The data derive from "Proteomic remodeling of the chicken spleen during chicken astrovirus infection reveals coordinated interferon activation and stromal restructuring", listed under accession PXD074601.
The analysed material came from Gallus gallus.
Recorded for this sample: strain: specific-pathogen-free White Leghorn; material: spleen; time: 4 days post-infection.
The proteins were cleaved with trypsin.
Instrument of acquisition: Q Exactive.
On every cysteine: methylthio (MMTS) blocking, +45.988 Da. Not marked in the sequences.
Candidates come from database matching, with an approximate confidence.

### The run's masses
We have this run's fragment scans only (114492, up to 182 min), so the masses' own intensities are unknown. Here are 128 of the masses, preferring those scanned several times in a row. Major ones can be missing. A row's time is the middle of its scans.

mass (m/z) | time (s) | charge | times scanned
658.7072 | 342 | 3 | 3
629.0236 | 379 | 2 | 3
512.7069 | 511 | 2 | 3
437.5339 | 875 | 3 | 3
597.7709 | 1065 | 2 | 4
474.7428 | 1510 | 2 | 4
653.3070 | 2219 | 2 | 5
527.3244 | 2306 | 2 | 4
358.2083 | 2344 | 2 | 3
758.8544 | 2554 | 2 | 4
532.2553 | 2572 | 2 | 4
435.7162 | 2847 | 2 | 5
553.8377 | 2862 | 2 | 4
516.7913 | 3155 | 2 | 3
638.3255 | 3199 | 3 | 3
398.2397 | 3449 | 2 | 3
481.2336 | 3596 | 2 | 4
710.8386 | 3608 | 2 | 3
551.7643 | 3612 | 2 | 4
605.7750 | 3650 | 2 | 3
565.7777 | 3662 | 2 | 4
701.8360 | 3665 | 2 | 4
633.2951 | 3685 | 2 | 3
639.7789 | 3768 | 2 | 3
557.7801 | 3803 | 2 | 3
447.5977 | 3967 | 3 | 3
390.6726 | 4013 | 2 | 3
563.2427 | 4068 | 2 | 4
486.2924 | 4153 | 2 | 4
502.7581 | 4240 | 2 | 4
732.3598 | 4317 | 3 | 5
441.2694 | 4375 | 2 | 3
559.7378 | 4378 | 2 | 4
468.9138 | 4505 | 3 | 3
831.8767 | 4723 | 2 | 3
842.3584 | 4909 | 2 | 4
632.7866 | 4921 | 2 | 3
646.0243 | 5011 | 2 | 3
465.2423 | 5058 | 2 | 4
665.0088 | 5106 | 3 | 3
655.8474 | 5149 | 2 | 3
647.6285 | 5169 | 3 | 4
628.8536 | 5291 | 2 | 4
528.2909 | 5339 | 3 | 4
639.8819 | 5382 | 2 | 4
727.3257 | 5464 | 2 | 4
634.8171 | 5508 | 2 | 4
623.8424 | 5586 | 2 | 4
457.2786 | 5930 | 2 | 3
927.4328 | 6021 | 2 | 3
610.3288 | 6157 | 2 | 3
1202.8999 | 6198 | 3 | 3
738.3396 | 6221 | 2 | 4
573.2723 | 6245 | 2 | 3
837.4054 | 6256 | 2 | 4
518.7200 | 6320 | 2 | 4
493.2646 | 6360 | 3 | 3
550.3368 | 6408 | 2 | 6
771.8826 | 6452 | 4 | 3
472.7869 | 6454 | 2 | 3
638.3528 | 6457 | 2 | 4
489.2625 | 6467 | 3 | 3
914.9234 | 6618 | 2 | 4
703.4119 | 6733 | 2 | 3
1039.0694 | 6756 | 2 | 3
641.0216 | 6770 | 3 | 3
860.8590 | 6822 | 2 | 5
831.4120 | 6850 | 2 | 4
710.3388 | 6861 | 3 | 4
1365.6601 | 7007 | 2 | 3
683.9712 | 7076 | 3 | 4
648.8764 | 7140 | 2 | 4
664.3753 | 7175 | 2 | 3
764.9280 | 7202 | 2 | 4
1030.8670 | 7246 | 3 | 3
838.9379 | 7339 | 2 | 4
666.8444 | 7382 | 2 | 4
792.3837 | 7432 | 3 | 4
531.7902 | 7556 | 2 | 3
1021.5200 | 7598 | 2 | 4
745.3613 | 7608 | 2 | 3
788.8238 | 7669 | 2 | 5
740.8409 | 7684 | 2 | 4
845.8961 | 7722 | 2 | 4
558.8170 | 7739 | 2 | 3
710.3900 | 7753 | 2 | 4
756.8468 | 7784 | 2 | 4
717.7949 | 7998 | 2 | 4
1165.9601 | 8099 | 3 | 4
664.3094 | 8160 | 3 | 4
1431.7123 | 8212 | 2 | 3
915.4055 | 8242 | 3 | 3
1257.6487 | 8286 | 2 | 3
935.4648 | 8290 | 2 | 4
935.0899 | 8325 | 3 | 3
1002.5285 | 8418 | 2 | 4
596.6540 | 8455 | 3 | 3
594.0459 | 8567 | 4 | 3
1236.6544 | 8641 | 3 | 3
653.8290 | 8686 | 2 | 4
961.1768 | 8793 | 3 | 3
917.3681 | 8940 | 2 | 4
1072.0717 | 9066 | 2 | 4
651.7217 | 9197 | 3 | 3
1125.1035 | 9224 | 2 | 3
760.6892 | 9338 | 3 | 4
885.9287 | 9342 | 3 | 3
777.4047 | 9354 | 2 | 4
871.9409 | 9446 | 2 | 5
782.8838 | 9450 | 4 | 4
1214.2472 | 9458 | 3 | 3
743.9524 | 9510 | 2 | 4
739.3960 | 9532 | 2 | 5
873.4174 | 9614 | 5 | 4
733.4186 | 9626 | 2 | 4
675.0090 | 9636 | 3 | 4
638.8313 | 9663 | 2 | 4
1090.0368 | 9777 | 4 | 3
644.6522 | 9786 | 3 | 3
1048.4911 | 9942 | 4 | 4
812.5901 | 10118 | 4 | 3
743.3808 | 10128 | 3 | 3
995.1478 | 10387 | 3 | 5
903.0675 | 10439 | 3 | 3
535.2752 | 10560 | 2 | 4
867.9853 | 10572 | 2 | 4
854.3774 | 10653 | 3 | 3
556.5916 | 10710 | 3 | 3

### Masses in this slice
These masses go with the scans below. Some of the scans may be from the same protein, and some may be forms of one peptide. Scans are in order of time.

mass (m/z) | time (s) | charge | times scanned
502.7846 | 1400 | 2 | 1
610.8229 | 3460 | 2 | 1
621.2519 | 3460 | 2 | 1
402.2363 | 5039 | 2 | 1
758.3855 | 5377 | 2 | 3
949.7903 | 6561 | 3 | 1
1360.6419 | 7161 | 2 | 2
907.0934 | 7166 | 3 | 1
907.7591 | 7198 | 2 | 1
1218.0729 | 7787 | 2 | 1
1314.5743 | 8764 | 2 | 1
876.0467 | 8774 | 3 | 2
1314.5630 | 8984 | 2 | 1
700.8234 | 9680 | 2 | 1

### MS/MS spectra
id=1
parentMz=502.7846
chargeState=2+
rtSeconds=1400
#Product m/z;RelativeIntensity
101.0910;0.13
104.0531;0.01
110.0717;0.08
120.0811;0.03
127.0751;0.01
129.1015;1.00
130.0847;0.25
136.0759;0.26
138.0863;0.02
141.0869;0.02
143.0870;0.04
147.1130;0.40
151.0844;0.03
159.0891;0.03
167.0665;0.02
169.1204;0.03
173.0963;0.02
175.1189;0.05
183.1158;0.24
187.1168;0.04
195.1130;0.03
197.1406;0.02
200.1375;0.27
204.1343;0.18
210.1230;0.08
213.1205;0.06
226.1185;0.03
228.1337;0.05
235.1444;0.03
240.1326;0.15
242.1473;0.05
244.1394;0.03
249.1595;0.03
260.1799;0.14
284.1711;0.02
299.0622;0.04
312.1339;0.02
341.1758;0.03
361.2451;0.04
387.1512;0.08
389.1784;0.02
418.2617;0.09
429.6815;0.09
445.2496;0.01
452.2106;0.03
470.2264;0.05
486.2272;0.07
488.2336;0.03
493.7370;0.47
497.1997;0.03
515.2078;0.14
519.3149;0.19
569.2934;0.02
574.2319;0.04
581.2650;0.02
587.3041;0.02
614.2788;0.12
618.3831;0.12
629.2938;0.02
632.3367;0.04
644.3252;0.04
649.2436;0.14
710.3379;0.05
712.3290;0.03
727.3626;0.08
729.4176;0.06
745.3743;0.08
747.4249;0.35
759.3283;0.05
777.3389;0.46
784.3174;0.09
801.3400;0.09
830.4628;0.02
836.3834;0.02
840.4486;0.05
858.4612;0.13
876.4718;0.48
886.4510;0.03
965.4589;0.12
Marked peaks: y1 147.1130, y3 361.2451, y5 519.3149, y6 618.3831, y7 747.4249, y8 876.4718, b5 587.3041, b6 644.3252, b7 745.3743, b8 858.4612, y1-H2O 129.1015, y1-NH3 130.0847, y7-H2O 729.4176, b2-H2O 240.1326, b5-H2O 569.2934, b7-H2O 727.3626, b8-H2O 840.4486, a8 830.4628
Shortlist: {"KEEVTGTLK": 0.99}
Protein: Talin-1 (TLN1, P54939)

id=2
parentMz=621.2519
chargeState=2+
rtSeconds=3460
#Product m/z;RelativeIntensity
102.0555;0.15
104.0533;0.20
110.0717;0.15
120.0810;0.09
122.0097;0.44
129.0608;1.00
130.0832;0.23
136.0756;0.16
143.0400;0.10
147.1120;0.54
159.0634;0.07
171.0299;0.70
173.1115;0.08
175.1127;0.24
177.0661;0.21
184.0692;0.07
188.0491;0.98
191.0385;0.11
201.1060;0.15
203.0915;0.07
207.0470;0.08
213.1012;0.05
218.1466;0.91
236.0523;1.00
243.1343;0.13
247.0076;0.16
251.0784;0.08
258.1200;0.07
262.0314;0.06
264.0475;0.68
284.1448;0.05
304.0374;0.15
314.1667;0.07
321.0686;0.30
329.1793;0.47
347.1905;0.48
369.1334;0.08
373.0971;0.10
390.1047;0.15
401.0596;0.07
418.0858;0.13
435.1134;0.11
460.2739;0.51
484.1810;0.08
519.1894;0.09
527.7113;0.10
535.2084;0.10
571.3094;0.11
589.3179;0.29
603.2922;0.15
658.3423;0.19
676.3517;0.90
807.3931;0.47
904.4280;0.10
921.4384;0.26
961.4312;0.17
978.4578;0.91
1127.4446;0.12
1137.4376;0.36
Marked peaks: y1 147.1120, y2 218.1466, y3 347.1905, y4 460.2739, y5 589.3179, y6 676.3517, y7 807.3931, y8 921.4384, y9 978.4578, y10 1127.4446, b2 264.0475, b3 321.0686, b4 435.1134, y3-H2O 329.1793, y5-H2O 571.3094, y6-H2O 658.3423, y9-NH3 961.4312, b3-NH3 304.0374, b4-NH3 418.0858, a2 236.0523, int EI 243.1343, imm E 102.0555, imm M 104.0533
Shortlist: {"NCGNMSEIEAK": 0.99}
Protein: Talin-1 (TLN1, P54939)

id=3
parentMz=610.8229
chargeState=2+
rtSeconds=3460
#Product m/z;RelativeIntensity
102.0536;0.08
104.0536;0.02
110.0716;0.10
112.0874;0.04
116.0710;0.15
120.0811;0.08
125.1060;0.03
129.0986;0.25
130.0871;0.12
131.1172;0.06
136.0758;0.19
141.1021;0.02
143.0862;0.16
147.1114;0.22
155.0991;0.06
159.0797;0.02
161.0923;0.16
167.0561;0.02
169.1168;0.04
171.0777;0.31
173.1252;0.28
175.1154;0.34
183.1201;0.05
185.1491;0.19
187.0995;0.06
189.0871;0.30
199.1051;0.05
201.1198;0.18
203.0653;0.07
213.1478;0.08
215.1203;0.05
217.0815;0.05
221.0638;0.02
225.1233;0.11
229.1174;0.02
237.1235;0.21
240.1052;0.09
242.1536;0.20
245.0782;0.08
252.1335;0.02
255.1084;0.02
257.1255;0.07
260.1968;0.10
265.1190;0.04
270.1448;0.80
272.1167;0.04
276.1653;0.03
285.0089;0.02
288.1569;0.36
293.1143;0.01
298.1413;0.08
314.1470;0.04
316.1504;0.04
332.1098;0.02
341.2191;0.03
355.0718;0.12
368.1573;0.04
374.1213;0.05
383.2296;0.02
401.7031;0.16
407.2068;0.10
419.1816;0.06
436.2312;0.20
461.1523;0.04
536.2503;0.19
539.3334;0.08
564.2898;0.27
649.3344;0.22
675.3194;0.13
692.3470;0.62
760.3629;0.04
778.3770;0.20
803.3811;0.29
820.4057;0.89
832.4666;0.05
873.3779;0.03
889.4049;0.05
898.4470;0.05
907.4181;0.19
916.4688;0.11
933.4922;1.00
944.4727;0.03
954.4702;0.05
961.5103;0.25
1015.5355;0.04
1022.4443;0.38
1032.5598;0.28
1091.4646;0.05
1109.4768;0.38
Marked peaks: y3 436.2312, y4 564.2898, y5 692.3470, y6 820.4057, y7 933.4922, y8 1032.5598, b2 189.0871, b3 288.1569, y5-NH3 675.3194, y6-NH3 803.3811, y7-NH3 916.4688, y8-NH3 1015.5355, b2-H2O 171.0777, b3-H2O 270.1448, b4-H2O 383.2296, a2 161.0923, int QQ 257.1255, int VLQ 341.2191, imm R-NH3 112.0874, imm F 120.0811
Shortlist: {"STVLQQQFNR": 0.99}
Protein: Talin-1 (TLN1, P54939)

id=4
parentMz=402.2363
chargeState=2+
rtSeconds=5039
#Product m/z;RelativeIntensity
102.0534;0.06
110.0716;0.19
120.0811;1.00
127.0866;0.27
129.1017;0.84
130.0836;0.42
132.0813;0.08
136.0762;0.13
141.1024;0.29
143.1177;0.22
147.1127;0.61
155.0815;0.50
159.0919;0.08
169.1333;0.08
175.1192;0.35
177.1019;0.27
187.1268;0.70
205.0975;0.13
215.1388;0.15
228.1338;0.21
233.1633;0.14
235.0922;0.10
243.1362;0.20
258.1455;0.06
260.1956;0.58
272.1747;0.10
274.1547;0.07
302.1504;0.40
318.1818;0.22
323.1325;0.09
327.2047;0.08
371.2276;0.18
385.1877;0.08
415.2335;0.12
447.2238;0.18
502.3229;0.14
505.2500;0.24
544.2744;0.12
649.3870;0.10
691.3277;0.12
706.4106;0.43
Marked peaks: y1 147.1127, y2 260.1956, y4 502.3229, y5 649.3870, y6 706.4106, b2 155.0815, b3 302.1504, b4 415.2335, b5 544.2744, y1-H2O 129.1017, y3-H2O 371.2276, a2 127.0866, a3 274.1547, int GF-CO 177.1019, int GF 205.0975, int GFL 318.1818, int GFLE 447.2238, imm E 102.0534, imm F 120.0811
Shortlist: {"PGFLELK": 0.99}
Protein: Talin-1 (TLN1, P54939)

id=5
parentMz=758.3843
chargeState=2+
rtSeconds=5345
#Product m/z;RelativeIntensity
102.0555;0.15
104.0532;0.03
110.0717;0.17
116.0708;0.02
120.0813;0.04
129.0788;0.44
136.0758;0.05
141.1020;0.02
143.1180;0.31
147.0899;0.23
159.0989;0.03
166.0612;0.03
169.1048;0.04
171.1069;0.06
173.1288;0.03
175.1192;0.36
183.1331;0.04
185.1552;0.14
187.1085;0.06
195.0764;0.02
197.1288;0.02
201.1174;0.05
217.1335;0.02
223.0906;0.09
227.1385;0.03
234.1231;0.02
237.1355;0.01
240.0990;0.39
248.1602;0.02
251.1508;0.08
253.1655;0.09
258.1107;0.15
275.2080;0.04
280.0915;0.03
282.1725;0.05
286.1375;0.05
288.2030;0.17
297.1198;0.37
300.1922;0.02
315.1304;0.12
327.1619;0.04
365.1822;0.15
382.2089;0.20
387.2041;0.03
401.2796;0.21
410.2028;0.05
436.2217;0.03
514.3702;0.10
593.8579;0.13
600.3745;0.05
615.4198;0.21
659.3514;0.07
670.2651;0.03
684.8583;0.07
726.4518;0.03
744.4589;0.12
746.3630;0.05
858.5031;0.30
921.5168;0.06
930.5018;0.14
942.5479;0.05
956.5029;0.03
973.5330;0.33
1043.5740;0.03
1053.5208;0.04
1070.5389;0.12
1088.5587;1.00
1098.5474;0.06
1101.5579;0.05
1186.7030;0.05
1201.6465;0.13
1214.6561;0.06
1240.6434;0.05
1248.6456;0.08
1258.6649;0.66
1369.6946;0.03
Marked peaks: y1 175.1192, y2 288.2030, y4 514.3702, y5 615.4198, y6 744.4589, y7 858.5031, y8 973.5330, y9 1088.5587, y10 1201.6465, y11 1258.6649, b2 258.1107, b3 315.1304, y6-H2O 726.4518, y8-NH3 956.5029, y9-H2O 1070.5389, y11-H2O 1240.6434, y12-NH3 1369.6946, y12-H2O++ 684.8583, b2-H2O 240.0990, b3-H2O 297.1198, b4-H2O 410.2028, a1 102.0555, int GID 286.1375
Shortlist: {"EQGIDDNETLLLR": 0.99}
Protein: Talin-1 (TLN1, P54939)

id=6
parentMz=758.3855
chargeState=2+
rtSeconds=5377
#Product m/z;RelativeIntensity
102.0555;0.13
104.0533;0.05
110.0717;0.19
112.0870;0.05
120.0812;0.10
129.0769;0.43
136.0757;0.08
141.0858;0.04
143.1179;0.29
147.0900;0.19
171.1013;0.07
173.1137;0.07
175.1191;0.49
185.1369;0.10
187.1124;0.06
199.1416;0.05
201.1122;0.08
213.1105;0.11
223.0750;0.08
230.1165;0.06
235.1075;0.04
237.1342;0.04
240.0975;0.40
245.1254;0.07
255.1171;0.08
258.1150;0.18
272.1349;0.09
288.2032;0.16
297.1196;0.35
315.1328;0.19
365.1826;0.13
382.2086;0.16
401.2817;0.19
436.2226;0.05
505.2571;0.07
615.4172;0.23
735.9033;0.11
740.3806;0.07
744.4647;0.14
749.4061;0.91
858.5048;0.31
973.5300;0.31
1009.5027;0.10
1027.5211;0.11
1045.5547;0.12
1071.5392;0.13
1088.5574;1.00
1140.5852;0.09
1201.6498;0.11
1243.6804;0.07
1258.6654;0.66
The same precursor as scan 5. Shared peaks include scan 5's y2, y5, y6, y7, y8, y9, y10 and y11.
Marked peaks: y1 175.1191, y2 288.2032, y3 401.2817, y5 615.4172, y6 744.4647, y7 858.5048, y8 973.5300, y9 1088.5574, y10 1201.6498, y11 1258.6654, b3 315.1328, y9-NH3 1071.5392, b2-H2O 240.0975, b3-H2O 297.1196, a1 102.0555, a2 230.1165, imm R-NH3 112.0870
Shortlist: {"EQGIDDNETLLLR": 0.99}
Protein: Talin-1 (TLN1, P54939)

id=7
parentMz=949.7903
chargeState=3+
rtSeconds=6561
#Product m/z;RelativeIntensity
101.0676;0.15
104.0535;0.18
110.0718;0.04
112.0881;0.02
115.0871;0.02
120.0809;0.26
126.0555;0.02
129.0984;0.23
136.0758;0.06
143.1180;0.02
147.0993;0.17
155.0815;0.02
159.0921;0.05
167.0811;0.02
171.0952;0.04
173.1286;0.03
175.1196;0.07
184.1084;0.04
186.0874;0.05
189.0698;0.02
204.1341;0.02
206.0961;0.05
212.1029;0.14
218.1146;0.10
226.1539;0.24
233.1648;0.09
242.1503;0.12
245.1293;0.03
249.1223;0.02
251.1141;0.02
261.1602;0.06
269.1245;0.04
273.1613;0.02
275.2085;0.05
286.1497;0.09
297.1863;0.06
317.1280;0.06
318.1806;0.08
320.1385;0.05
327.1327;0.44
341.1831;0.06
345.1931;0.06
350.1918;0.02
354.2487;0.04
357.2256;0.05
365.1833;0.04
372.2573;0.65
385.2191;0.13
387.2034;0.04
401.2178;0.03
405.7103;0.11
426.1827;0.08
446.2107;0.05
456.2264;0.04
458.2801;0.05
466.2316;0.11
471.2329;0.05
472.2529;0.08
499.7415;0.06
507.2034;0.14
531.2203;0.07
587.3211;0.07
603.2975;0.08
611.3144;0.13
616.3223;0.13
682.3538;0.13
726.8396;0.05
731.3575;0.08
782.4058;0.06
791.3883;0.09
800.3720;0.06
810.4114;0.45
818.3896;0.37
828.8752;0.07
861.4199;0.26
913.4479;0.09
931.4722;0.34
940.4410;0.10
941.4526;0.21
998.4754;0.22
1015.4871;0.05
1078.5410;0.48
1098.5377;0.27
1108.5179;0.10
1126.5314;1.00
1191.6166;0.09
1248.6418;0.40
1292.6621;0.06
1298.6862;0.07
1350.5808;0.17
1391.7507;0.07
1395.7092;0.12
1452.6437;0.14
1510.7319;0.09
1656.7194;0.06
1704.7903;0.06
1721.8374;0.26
Marked peaks: y2 275.2085, y3 372.2573, y5 616.3223, y6 731.3575, y7 818.3896, y8 931.4722, y8++ 466.2316, y9 1078.5410, y10 1191.6166, y11 1248.6418, y12 1395.7092, y13 1510.7319, y15 1721.8374, y15++ 861.4199, b2 286.1497, b3 385.2191, b5 611.3144, b6 682.3538, b7 810.4114, b7++ 405.7103, b8 941.4526, b8++ 471.2329, b9 998.4754, b9++ 499.7415, b10 1126.5314, b13 1452.6437, b13++ 726.8396, b14++ 800.3720, b15 1656.7194, b15++ 828.8752, b18++ 1015.4871, y3-H2O 354.2487, y8-H2O 913.4479, y10-H2O++ 587.3211, y15-NH3 1704.7903, b2-NH3 269.1245, b3-H2O++ 184.1084, b10-H2O 1108.5179, b11-H2O++ 603.2975, a3 357.2256, a10 1098.5377, int GQ 186.0874, int MG 189.0698, int PN 212.1029, int PK 226.1539, int LF-CO 233.1648, int LF 261.1602, int QMG 317.1280, int FGL 318.1806, int PND 327.1327, int DPK 341.1831, int PNDFG 531.2203, imm M 104.0535, imm R-NH3 112.0881, imm F 120.0809
Shortlist: {"ERVPEAQMGQPNDFGLFLSDEDPKK": 0.98}
Protein: Talin-1 (TLN1, P54939)

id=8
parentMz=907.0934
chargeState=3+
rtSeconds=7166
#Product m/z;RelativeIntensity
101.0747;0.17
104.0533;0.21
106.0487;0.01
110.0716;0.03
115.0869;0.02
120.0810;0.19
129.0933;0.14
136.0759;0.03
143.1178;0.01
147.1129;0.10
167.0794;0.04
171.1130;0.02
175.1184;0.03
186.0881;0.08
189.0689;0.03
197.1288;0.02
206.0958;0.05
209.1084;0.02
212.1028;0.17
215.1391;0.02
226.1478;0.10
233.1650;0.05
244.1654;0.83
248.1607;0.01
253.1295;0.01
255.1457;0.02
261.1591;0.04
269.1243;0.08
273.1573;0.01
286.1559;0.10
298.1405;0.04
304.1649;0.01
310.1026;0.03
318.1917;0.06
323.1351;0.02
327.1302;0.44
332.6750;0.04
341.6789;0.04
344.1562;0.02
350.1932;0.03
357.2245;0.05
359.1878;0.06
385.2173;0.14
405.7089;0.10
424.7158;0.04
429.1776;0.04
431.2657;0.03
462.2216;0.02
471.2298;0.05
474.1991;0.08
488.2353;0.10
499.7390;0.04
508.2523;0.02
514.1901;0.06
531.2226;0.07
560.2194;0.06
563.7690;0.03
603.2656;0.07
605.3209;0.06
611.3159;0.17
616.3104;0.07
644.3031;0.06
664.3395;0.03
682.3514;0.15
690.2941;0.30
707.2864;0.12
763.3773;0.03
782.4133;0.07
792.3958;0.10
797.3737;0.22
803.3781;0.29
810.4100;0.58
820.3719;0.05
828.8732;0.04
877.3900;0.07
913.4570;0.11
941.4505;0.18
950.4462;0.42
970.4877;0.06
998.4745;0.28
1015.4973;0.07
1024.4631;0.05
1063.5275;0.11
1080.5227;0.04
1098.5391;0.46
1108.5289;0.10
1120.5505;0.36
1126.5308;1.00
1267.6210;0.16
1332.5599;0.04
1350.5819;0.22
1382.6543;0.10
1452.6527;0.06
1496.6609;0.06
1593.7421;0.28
Compared with scan 7, this peptide measures about 128.09 Da lighter. The peaks in common include scan 7's b8, b8++, b9, b9++, b10, b13, b15++ and b18++. Shifted by that mass: that scan's y2 to 147.1129 (y1 here), y3 to 244.1654 (y2 here), y5 to 488.2353 (y4 here), y6 to 603.2656 (y5 here), y7 to 690.2941 (y6 here).
Marked peaks: y1 147.1129, y2 244.1654, y4 488.2353, y5 603.2656, y6 690.2941, y7 803.3781, y8 950.4462, y9 1063.5275, y10 1120.5505, y11 1267.6210, y12 1382.6543, y14 1593.7421, y14++ 797.3737, b3 385.2173, b5 611.3159, b6 682.3514, b6++ 341.6789, b7 810.4100, b7++ 405.7089, b8 941.4505, b8++ 471.2298, b9 998.4745, b9++ 499.7390, b10 1126.5308, b10++ 563.7690, b13 1452.6527, b15++ 828.8732, b18++ 1015.4973, b2-NH3 269.1243, b6-H2O 664.3395, b6-H2O++ 332.6750, b7-H2O 792.3958, b8-H2O++ 462.2216, b10-H2O 1108.5289, a3 357.2245, a7 782.4133, a8 913.4570, a10 1098.5391, int GL-CO 143.1178, int GL 171.1130, int GQ 186.0881, int MG 189.0689, int VP 197.1288, int PN 212.1028, int LF-CO 233.1650, int LF 261.1591, int PEA 298.1405, int PND 327.1302, int GLFL 431.2657, int PNDF 474.1991, int PNDFG 531.2226, int PNDFGL 644.3031, imm M 104.0533, imm F 120.0810
Shortlist: {"ERVPEAQMGQPNDFGLFLSDEDPK": 0.99}
Protein: Talin-1 (TLN1, P54939)

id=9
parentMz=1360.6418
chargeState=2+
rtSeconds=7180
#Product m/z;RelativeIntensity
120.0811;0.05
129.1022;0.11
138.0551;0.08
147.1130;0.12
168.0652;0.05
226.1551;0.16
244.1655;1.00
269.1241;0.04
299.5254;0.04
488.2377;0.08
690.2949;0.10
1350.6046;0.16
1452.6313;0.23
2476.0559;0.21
Marked peaks: y1 147.1130, y2 244.1655, y4 488.2377, y6 690.2949, y1-H2O 129.1022, y2-H2O 226.1551, b2-NH3 269.1241, imm F 120.0811
Shortlist: {"ERVPEAQMGQPNDFGLFLSDEDPK selected as M+1": 0.60, "something else": 0.40}
Protein: Talin-1 (TLN1, P54939), if the peptide is right

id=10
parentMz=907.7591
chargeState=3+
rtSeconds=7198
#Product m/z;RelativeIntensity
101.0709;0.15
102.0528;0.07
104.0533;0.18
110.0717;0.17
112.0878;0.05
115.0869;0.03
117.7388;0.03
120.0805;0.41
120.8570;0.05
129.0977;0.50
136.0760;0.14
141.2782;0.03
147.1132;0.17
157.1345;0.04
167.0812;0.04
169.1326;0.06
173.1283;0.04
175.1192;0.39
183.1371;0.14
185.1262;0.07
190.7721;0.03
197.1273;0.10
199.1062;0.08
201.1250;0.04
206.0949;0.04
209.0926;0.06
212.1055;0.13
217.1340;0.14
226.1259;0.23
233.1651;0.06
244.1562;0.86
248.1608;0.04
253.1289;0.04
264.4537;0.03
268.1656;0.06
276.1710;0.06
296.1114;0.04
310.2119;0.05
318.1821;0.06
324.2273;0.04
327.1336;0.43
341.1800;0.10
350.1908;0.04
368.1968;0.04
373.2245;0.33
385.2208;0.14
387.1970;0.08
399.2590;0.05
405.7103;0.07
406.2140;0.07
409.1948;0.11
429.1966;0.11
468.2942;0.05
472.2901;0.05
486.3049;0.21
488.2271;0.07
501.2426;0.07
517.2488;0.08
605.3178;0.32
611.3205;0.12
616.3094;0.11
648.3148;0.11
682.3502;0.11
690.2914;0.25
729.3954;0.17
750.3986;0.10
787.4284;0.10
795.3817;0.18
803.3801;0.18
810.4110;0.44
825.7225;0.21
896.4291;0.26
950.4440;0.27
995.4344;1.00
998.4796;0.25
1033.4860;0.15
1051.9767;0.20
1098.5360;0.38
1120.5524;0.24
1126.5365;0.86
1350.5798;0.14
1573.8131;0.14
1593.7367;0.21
Marked peaks: y1 147.1132, y4 488.2271, y6 690.2914, y7 803.3801, y8 950.4440, y10 1120.5524, y14 1593.7367, b3 385.2208, b5 611.3205, b6 682.3502, b7 810.4110, b7++ 405.7103, b9 998.4796, b10 1126.5365, y3-H2O 341.1800, b3-NH3 368.1968, a10 1098.5360, int FGL 318.1821, imm Q 101.0709, imm M 104.0533, imm R-NH3 112.0878, imm F 120.0805, b7++ isotope 406.2140
Shortlist: {"ERVPEAQMGQPNDFGLFLSDEDPK selected as M+2": 0.85, "ERVPEAQMGQPN[+0.9840]DFGLFLSDEDPK selected as M+1": 0.15}
Protein: Talin-1 (TLN1, P54939)

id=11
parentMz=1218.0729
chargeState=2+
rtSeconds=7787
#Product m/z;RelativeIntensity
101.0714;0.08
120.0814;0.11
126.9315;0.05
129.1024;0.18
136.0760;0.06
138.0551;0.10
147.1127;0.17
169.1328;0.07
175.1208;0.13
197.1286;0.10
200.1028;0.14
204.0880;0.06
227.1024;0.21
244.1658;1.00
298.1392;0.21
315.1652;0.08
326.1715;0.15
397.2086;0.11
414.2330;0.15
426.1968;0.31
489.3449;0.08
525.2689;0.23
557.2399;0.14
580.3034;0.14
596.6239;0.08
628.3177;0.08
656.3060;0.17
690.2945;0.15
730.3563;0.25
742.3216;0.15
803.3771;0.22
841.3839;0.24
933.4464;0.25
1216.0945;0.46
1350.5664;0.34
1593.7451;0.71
Marked peaks: y1 147.1127, y2 244.1658, y6 690.2945, y7 803.3771, y14 1593.7451, b2 197.1286, b3 326.1715, b4 397.2086, b5 525.2689, b6 656.3060, b8 841.3839, y1-H2O 129.1024, a2 169.1328, int AQ 200.1028, int PE 227.1024, int PEA 298.1392, int PEAQ 426.1968, int PEAQM 557.2399, imm Q 101.0714, imm F 120.0814
Shortlist: {"VPEAQMGQPNDFGLFLSDEDPK selected as M+1": 0.90}
Protein: Talin-1 (TLN1, P54939)

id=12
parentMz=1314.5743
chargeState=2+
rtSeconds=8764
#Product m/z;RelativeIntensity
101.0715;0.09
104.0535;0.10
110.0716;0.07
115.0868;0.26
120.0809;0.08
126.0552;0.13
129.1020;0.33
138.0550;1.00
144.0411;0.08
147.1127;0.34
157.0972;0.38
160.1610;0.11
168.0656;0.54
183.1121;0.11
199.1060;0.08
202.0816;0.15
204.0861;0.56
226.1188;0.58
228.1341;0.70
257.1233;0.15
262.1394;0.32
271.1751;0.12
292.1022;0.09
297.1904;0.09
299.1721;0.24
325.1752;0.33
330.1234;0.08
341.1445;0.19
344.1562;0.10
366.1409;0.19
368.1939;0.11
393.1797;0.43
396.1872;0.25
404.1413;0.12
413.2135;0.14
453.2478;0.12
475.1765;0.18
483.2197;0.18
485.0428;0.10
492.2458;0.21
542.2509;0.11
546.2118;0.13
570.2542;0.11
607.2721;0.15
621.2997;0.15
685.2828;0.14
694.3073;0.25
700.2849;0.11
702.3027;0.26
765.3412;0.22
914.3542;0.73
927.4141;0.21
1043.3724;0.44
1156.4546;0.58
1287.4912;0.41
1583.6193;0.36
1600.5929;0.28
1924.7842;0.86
Marked peaks: y1 147.1127, y2 262.1394, y3 393.1797, y4 492.2458, y5 607.2721, y6 694.3073, y7 765.3412, y9 1043.3724, y10 1156.4546, y11 1287.4912, b2 157.0972, b3 228.1341, b4 299.1721, b5 413.2135, b8 702.3027, b10 927.4141, y14-NH3 1583.6193, b5-NH3 396.1872, b6-NH3 483.2197, b7-NH3 570.2542, b8-NH3 685.2828, a2 129.1020, a4 271.1751, int NS 202.0816, int PQ 226.1188, int AAN 257.1233, int DPQ 341.1445, int AANS 344.1562, int NSSD 404.1413, int PQVQ 453.2478, imm Q 101.0715, imm M 104.0535
Shortlist: {"GVAANSSDPQVQNAMLECASDVMDK selected as M+2": 0.98}
Protein: a variant or close relative of Talin-1 (TLN1, P54939)

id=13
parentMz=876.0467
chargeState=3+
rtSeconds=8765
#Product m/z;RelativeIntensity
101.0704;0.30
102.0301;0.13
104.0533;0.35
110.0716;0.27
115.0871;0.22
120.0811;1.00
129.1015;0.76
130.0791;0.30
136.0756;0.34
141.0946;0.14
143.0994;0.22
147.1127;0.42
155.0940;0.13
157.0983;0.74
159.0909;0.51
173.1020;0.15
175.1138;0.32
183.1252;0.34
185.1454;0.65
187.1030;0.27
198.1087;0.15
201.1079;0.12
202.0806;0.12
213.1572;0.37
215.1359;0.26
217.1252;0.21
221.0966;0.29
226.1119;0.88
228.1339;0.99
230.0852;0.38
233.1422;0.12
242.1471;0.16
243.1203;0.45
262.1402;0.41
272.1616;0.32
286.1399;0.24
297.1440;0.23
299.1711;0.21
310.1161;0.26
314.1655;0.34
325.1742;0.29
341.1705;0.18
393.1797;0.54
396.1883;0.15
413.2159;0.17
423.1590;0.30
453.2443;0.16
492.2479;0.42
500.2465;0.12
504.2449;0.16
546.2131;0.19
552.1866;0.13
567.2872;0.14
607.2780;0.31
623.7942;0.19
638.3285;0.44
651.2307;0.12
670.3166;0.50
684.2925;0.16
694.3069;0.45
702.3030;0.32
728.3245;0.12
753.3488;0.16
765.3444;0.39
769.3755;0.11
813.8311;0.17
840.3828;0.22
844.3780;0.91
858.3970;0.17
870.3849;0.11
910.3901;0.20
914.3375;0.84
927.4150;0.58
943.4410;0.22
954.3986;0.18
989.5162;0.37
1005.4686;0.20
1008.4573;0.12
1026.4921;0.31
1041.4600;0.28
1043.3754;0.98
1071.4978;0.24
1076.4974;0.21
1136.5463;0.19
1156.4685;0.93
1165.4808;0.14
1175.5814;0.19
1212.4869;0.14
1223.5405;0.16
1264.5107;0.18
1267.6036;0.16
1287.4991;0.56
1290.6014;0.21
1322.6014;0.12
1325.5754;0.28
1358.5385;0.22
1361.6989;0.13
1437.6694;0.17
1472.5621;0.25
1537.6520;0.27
Marked peaks: y1 147.1127, y2 262.1402, y3 393.1797, y4 492.2479, y5 607.2780, y6 694.3069, y7 765.3444, y8 914.3375, y9 1043.3754, y10 1156.4685, y11 1287.4991, y12 1358.5385, b2 157.0983, b3 228.1339, b4 299.1711, b5 413.2159, b6 500.2465, b8 702.3030, b10 927.4150, b11 1026.4921, y17-NH3++ 954.3986, b5-NH3 396.1883, b8-H2O 684.2925, b10-NH3 910.3901, b12-H2O 1136.5463, b14-NH3 1322.6014, a2 129.1015, int NS 202.0806, int PQVQ 453.2443, int PQVQN 567.2872, int PQVQNA 638.3285, imm Q 101.0704, imm M 104.0533
Shortlist: {"GVAANSSDPQVQNAMLECASDVMDK": 0.99}
Protein: a variant or close relative of Talin-1 (TLN1, P54939)

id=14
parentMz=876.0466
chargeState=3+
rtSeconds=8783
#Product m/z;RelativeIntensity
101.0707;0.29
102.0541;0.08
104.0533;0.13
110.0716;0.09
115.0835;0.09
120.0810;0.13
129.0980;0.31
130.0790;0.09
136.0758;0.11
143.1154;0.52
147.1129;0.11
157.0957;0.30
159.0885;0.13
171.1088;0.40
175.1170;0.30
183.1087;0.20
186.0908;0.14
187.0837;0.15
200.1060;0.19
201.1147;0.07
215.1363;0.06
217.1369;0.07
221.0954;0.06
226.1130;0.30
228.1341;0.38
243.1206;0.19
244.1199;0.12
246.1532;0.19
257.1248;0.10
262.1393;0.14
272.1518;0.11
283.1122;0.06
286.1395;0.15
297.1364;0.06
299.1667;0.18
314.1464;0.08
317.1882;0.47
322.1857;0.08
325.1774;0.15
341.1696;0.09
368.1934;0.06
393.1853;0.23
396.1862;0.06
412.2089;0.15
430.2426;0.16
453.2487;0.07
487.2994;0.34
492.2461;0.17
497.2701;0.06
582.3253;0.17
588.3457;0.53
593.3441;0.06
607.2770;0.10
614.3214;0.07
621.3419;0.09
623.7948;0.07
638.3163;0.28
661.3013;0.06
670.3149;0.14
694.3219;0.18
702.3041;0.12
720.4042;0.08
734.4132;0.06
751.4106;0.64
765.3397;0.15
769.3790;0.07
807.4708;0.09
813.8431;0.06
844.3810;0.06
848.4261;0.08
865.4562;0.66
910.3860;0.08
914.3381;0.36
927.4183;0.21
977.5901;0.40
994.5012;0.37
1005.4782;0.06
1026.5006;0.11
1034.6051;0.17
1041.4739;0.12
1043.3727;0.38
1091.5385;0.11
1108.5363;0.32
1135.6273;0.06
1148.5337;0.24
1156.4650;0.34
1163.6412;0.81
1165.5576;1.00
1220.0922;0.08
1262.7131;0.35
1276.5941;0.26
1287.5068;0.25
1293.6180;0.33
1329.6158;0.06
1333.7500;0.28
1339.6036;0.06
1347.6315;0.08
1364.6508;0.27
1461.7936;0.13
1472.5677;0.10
The same precursor as scan 13 and at about the same time. Shared peaks include that scan's y3, y4, y5, y7, y8, y9, y10 and y11.
Marked peaks: y1 147.1129, y2 262.1393, y3 393.1853, y4 492.2461, y5 607.2770, y7 765.3397, y8 914.3381, y9 1043.3727, y10 1156.4650, y11 1287.5068, y13 1472.5677, b2 157.0957, b3 228.1341, b4 299.1667, b8 702.3041, b10 927.4183, b11 1026.5006, b14 1339.6036, b5-NH3 396.1862, b10-NH3 910.3860, int AAN 257.1248, int QNA 314.1464, imm Q 101.0707, imm E 102.0541, imm M 104.0533
Shortlist: {"GVAANSSDPQVQNAMLECASDVMDK": 0.99}
Protein: a variant or close relative of Talin-1 (TLN1, P54939)

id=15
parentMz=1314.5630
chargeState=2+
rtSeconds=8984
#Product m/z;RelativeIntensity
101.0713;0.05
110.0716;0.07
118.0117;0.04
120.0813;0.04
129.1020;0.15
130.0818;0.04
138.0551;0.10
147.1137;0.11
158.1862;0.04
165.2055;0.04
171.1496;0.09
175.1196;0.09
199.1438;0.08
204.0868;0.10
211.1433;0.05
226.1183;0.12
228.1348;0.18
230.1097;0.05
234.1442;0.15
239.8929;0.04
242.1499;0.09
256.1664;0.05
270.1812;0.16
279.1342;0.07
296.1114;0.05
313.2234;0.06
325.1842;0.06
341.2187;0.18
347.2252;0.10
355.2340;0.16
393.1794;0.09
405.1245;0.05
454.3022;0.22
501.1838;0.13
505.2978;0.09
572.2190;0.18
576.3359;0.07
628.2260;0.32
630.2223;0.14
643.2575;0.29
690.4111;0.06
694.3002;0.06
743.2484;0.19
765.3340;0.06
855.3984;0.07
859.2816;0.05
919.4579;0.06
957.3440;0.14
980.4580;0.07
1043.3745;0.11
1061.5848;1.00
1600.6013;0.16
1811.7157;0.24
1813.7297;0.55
Marked peaks: y1 147.1137, y3 393.1794, y6 694.3002, y7 765.3340, y9 1043.3745, b3 228.1348, y16-NH3 1811.7157, a2 129.1020, imm Q 101.0713
Shortlist: {"GVAANSSDPQVQN[+0.9840]AMLECASDVMDK selected as M+1": 0.30, "GVAAN[+0.9840]SSDPQVQNAMLECASDVMDK selected as M+1": 0.25, "GVAANSSDPQVQNAMLECASDVMDK selected as M+2": 0.15, "GVAANSSDPQVQ[+0.9840]NAMLECASDVMDK selected as M+1": 0.10, "something else": 0.20}
Protein: a variant or close relative of Talin-1 (TLN1, P54939), if the peptide is right

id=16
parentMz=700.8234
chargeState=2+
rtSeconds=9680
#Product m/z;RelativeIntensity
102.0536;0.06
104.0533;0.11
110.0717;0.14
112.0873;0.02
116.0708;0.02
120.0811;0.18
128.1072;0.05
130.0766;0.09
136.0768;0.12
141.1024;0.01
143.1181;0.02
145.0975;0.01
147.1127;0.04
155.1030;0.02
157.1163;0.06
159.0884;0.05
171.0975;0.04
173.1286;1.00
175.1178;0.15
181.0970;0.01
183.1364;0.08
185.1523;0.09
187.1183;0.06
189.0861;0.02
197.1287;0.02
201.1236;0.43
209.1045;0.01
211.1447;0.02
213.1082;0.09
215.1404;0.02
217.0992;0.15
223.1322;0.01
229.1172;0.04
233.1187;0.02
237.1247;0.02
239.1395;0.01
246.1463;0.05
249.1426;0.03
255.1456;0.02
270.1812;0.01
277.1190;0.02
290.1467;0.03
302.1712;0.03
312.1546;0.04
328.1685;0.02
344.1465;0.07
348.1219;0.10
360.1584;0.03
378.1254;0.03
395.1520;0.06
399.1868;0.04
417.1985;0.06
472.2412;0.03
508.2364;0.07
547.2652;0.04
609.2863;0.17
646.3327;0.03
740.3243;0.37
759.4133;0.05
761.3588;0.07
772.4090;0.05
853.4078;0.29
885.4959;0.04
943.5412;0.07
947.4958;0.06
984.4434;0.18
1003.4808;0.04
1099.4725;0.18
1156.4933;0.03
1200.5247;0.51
Marked peaks: y1 175.1178, y3 395.1520, y4 508.2364, y5 609.2863, y6 740.3243, y7 853.4078, y8 984.4434, y9 1099.4725, y10 1200.5247, b2 201.1236, b3 302.1712, b4 417.1985, y3-NH3 378.1254, b4-H2O 399.1868, a2 173.1286, int TI-H2O 197.1287, int TI 215.1404, int TDM 348.1219, int DML 360.1584, imm M 104.0533, imm R-NH3 112.0873
Shortlist: {"TVTDMLMTICAR": 0.99}
Protein: a variant or close relative of Talin-1 (TLN1, P54939)

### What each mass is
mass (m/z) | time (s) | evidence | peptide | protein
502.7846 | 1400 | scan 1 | KEEVTGTLK | TLN1
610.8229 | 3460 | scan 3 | STVLQQQFNR | TLN1
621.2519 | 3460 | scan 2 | NCGNMSEIEAK | TLN1
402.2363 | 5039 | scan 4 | PGFLELK | TLN1
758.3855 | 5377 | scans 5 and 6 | EQGIDDNETLLLR | TLN1
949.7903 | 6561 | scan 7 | ERVPEAQMGQPNDFGLFLSDEDPKK | TLN1
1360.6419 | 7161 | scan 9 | ERVPEAQMGQPNDFGLFLSDEDPK selected as M+1 (uncertain) | TLN1, if the peptide is right
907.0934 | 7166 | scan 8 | ERVPEAQMGQPNDFGLFLSDEDPK | TLN1
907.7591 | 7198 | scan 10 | ERVPEAQMGQPNDFGLFLSDEDPK selected as M+2 | TLN1
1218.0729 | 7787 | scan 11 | VPEAQMGQPNDFGLFLSDEDPK selected as M+1 | TLN1
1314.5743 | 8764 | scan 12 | GVAANSSDPQVQNAMLECASDVMDK selected as M+2 | a variant or close relative of TLN1
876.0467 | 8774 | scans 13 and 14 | GVAANSSDPQVQNAMLECASDVMDK | a variant or close relative of TLN1
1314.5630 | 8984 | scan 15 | GVAANSSDPQVQN[+0.9840]AMLECASDVMDK selected as M+1 (only a guess) | a variant or close relative of TLN1, if the peptide is right
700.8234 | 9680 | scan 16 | TVTDMLMTICAR | a variant or close relative of TLN1

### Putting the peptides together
- Scans 1, 2, 3, 4, 5, 6, 7, 8, 10, 11, 12, 13, 14 and 16: 10 peptides of Talin-1 (TLN1, P54939) or of its close relatives. Scans 9 and 15 may belong here too.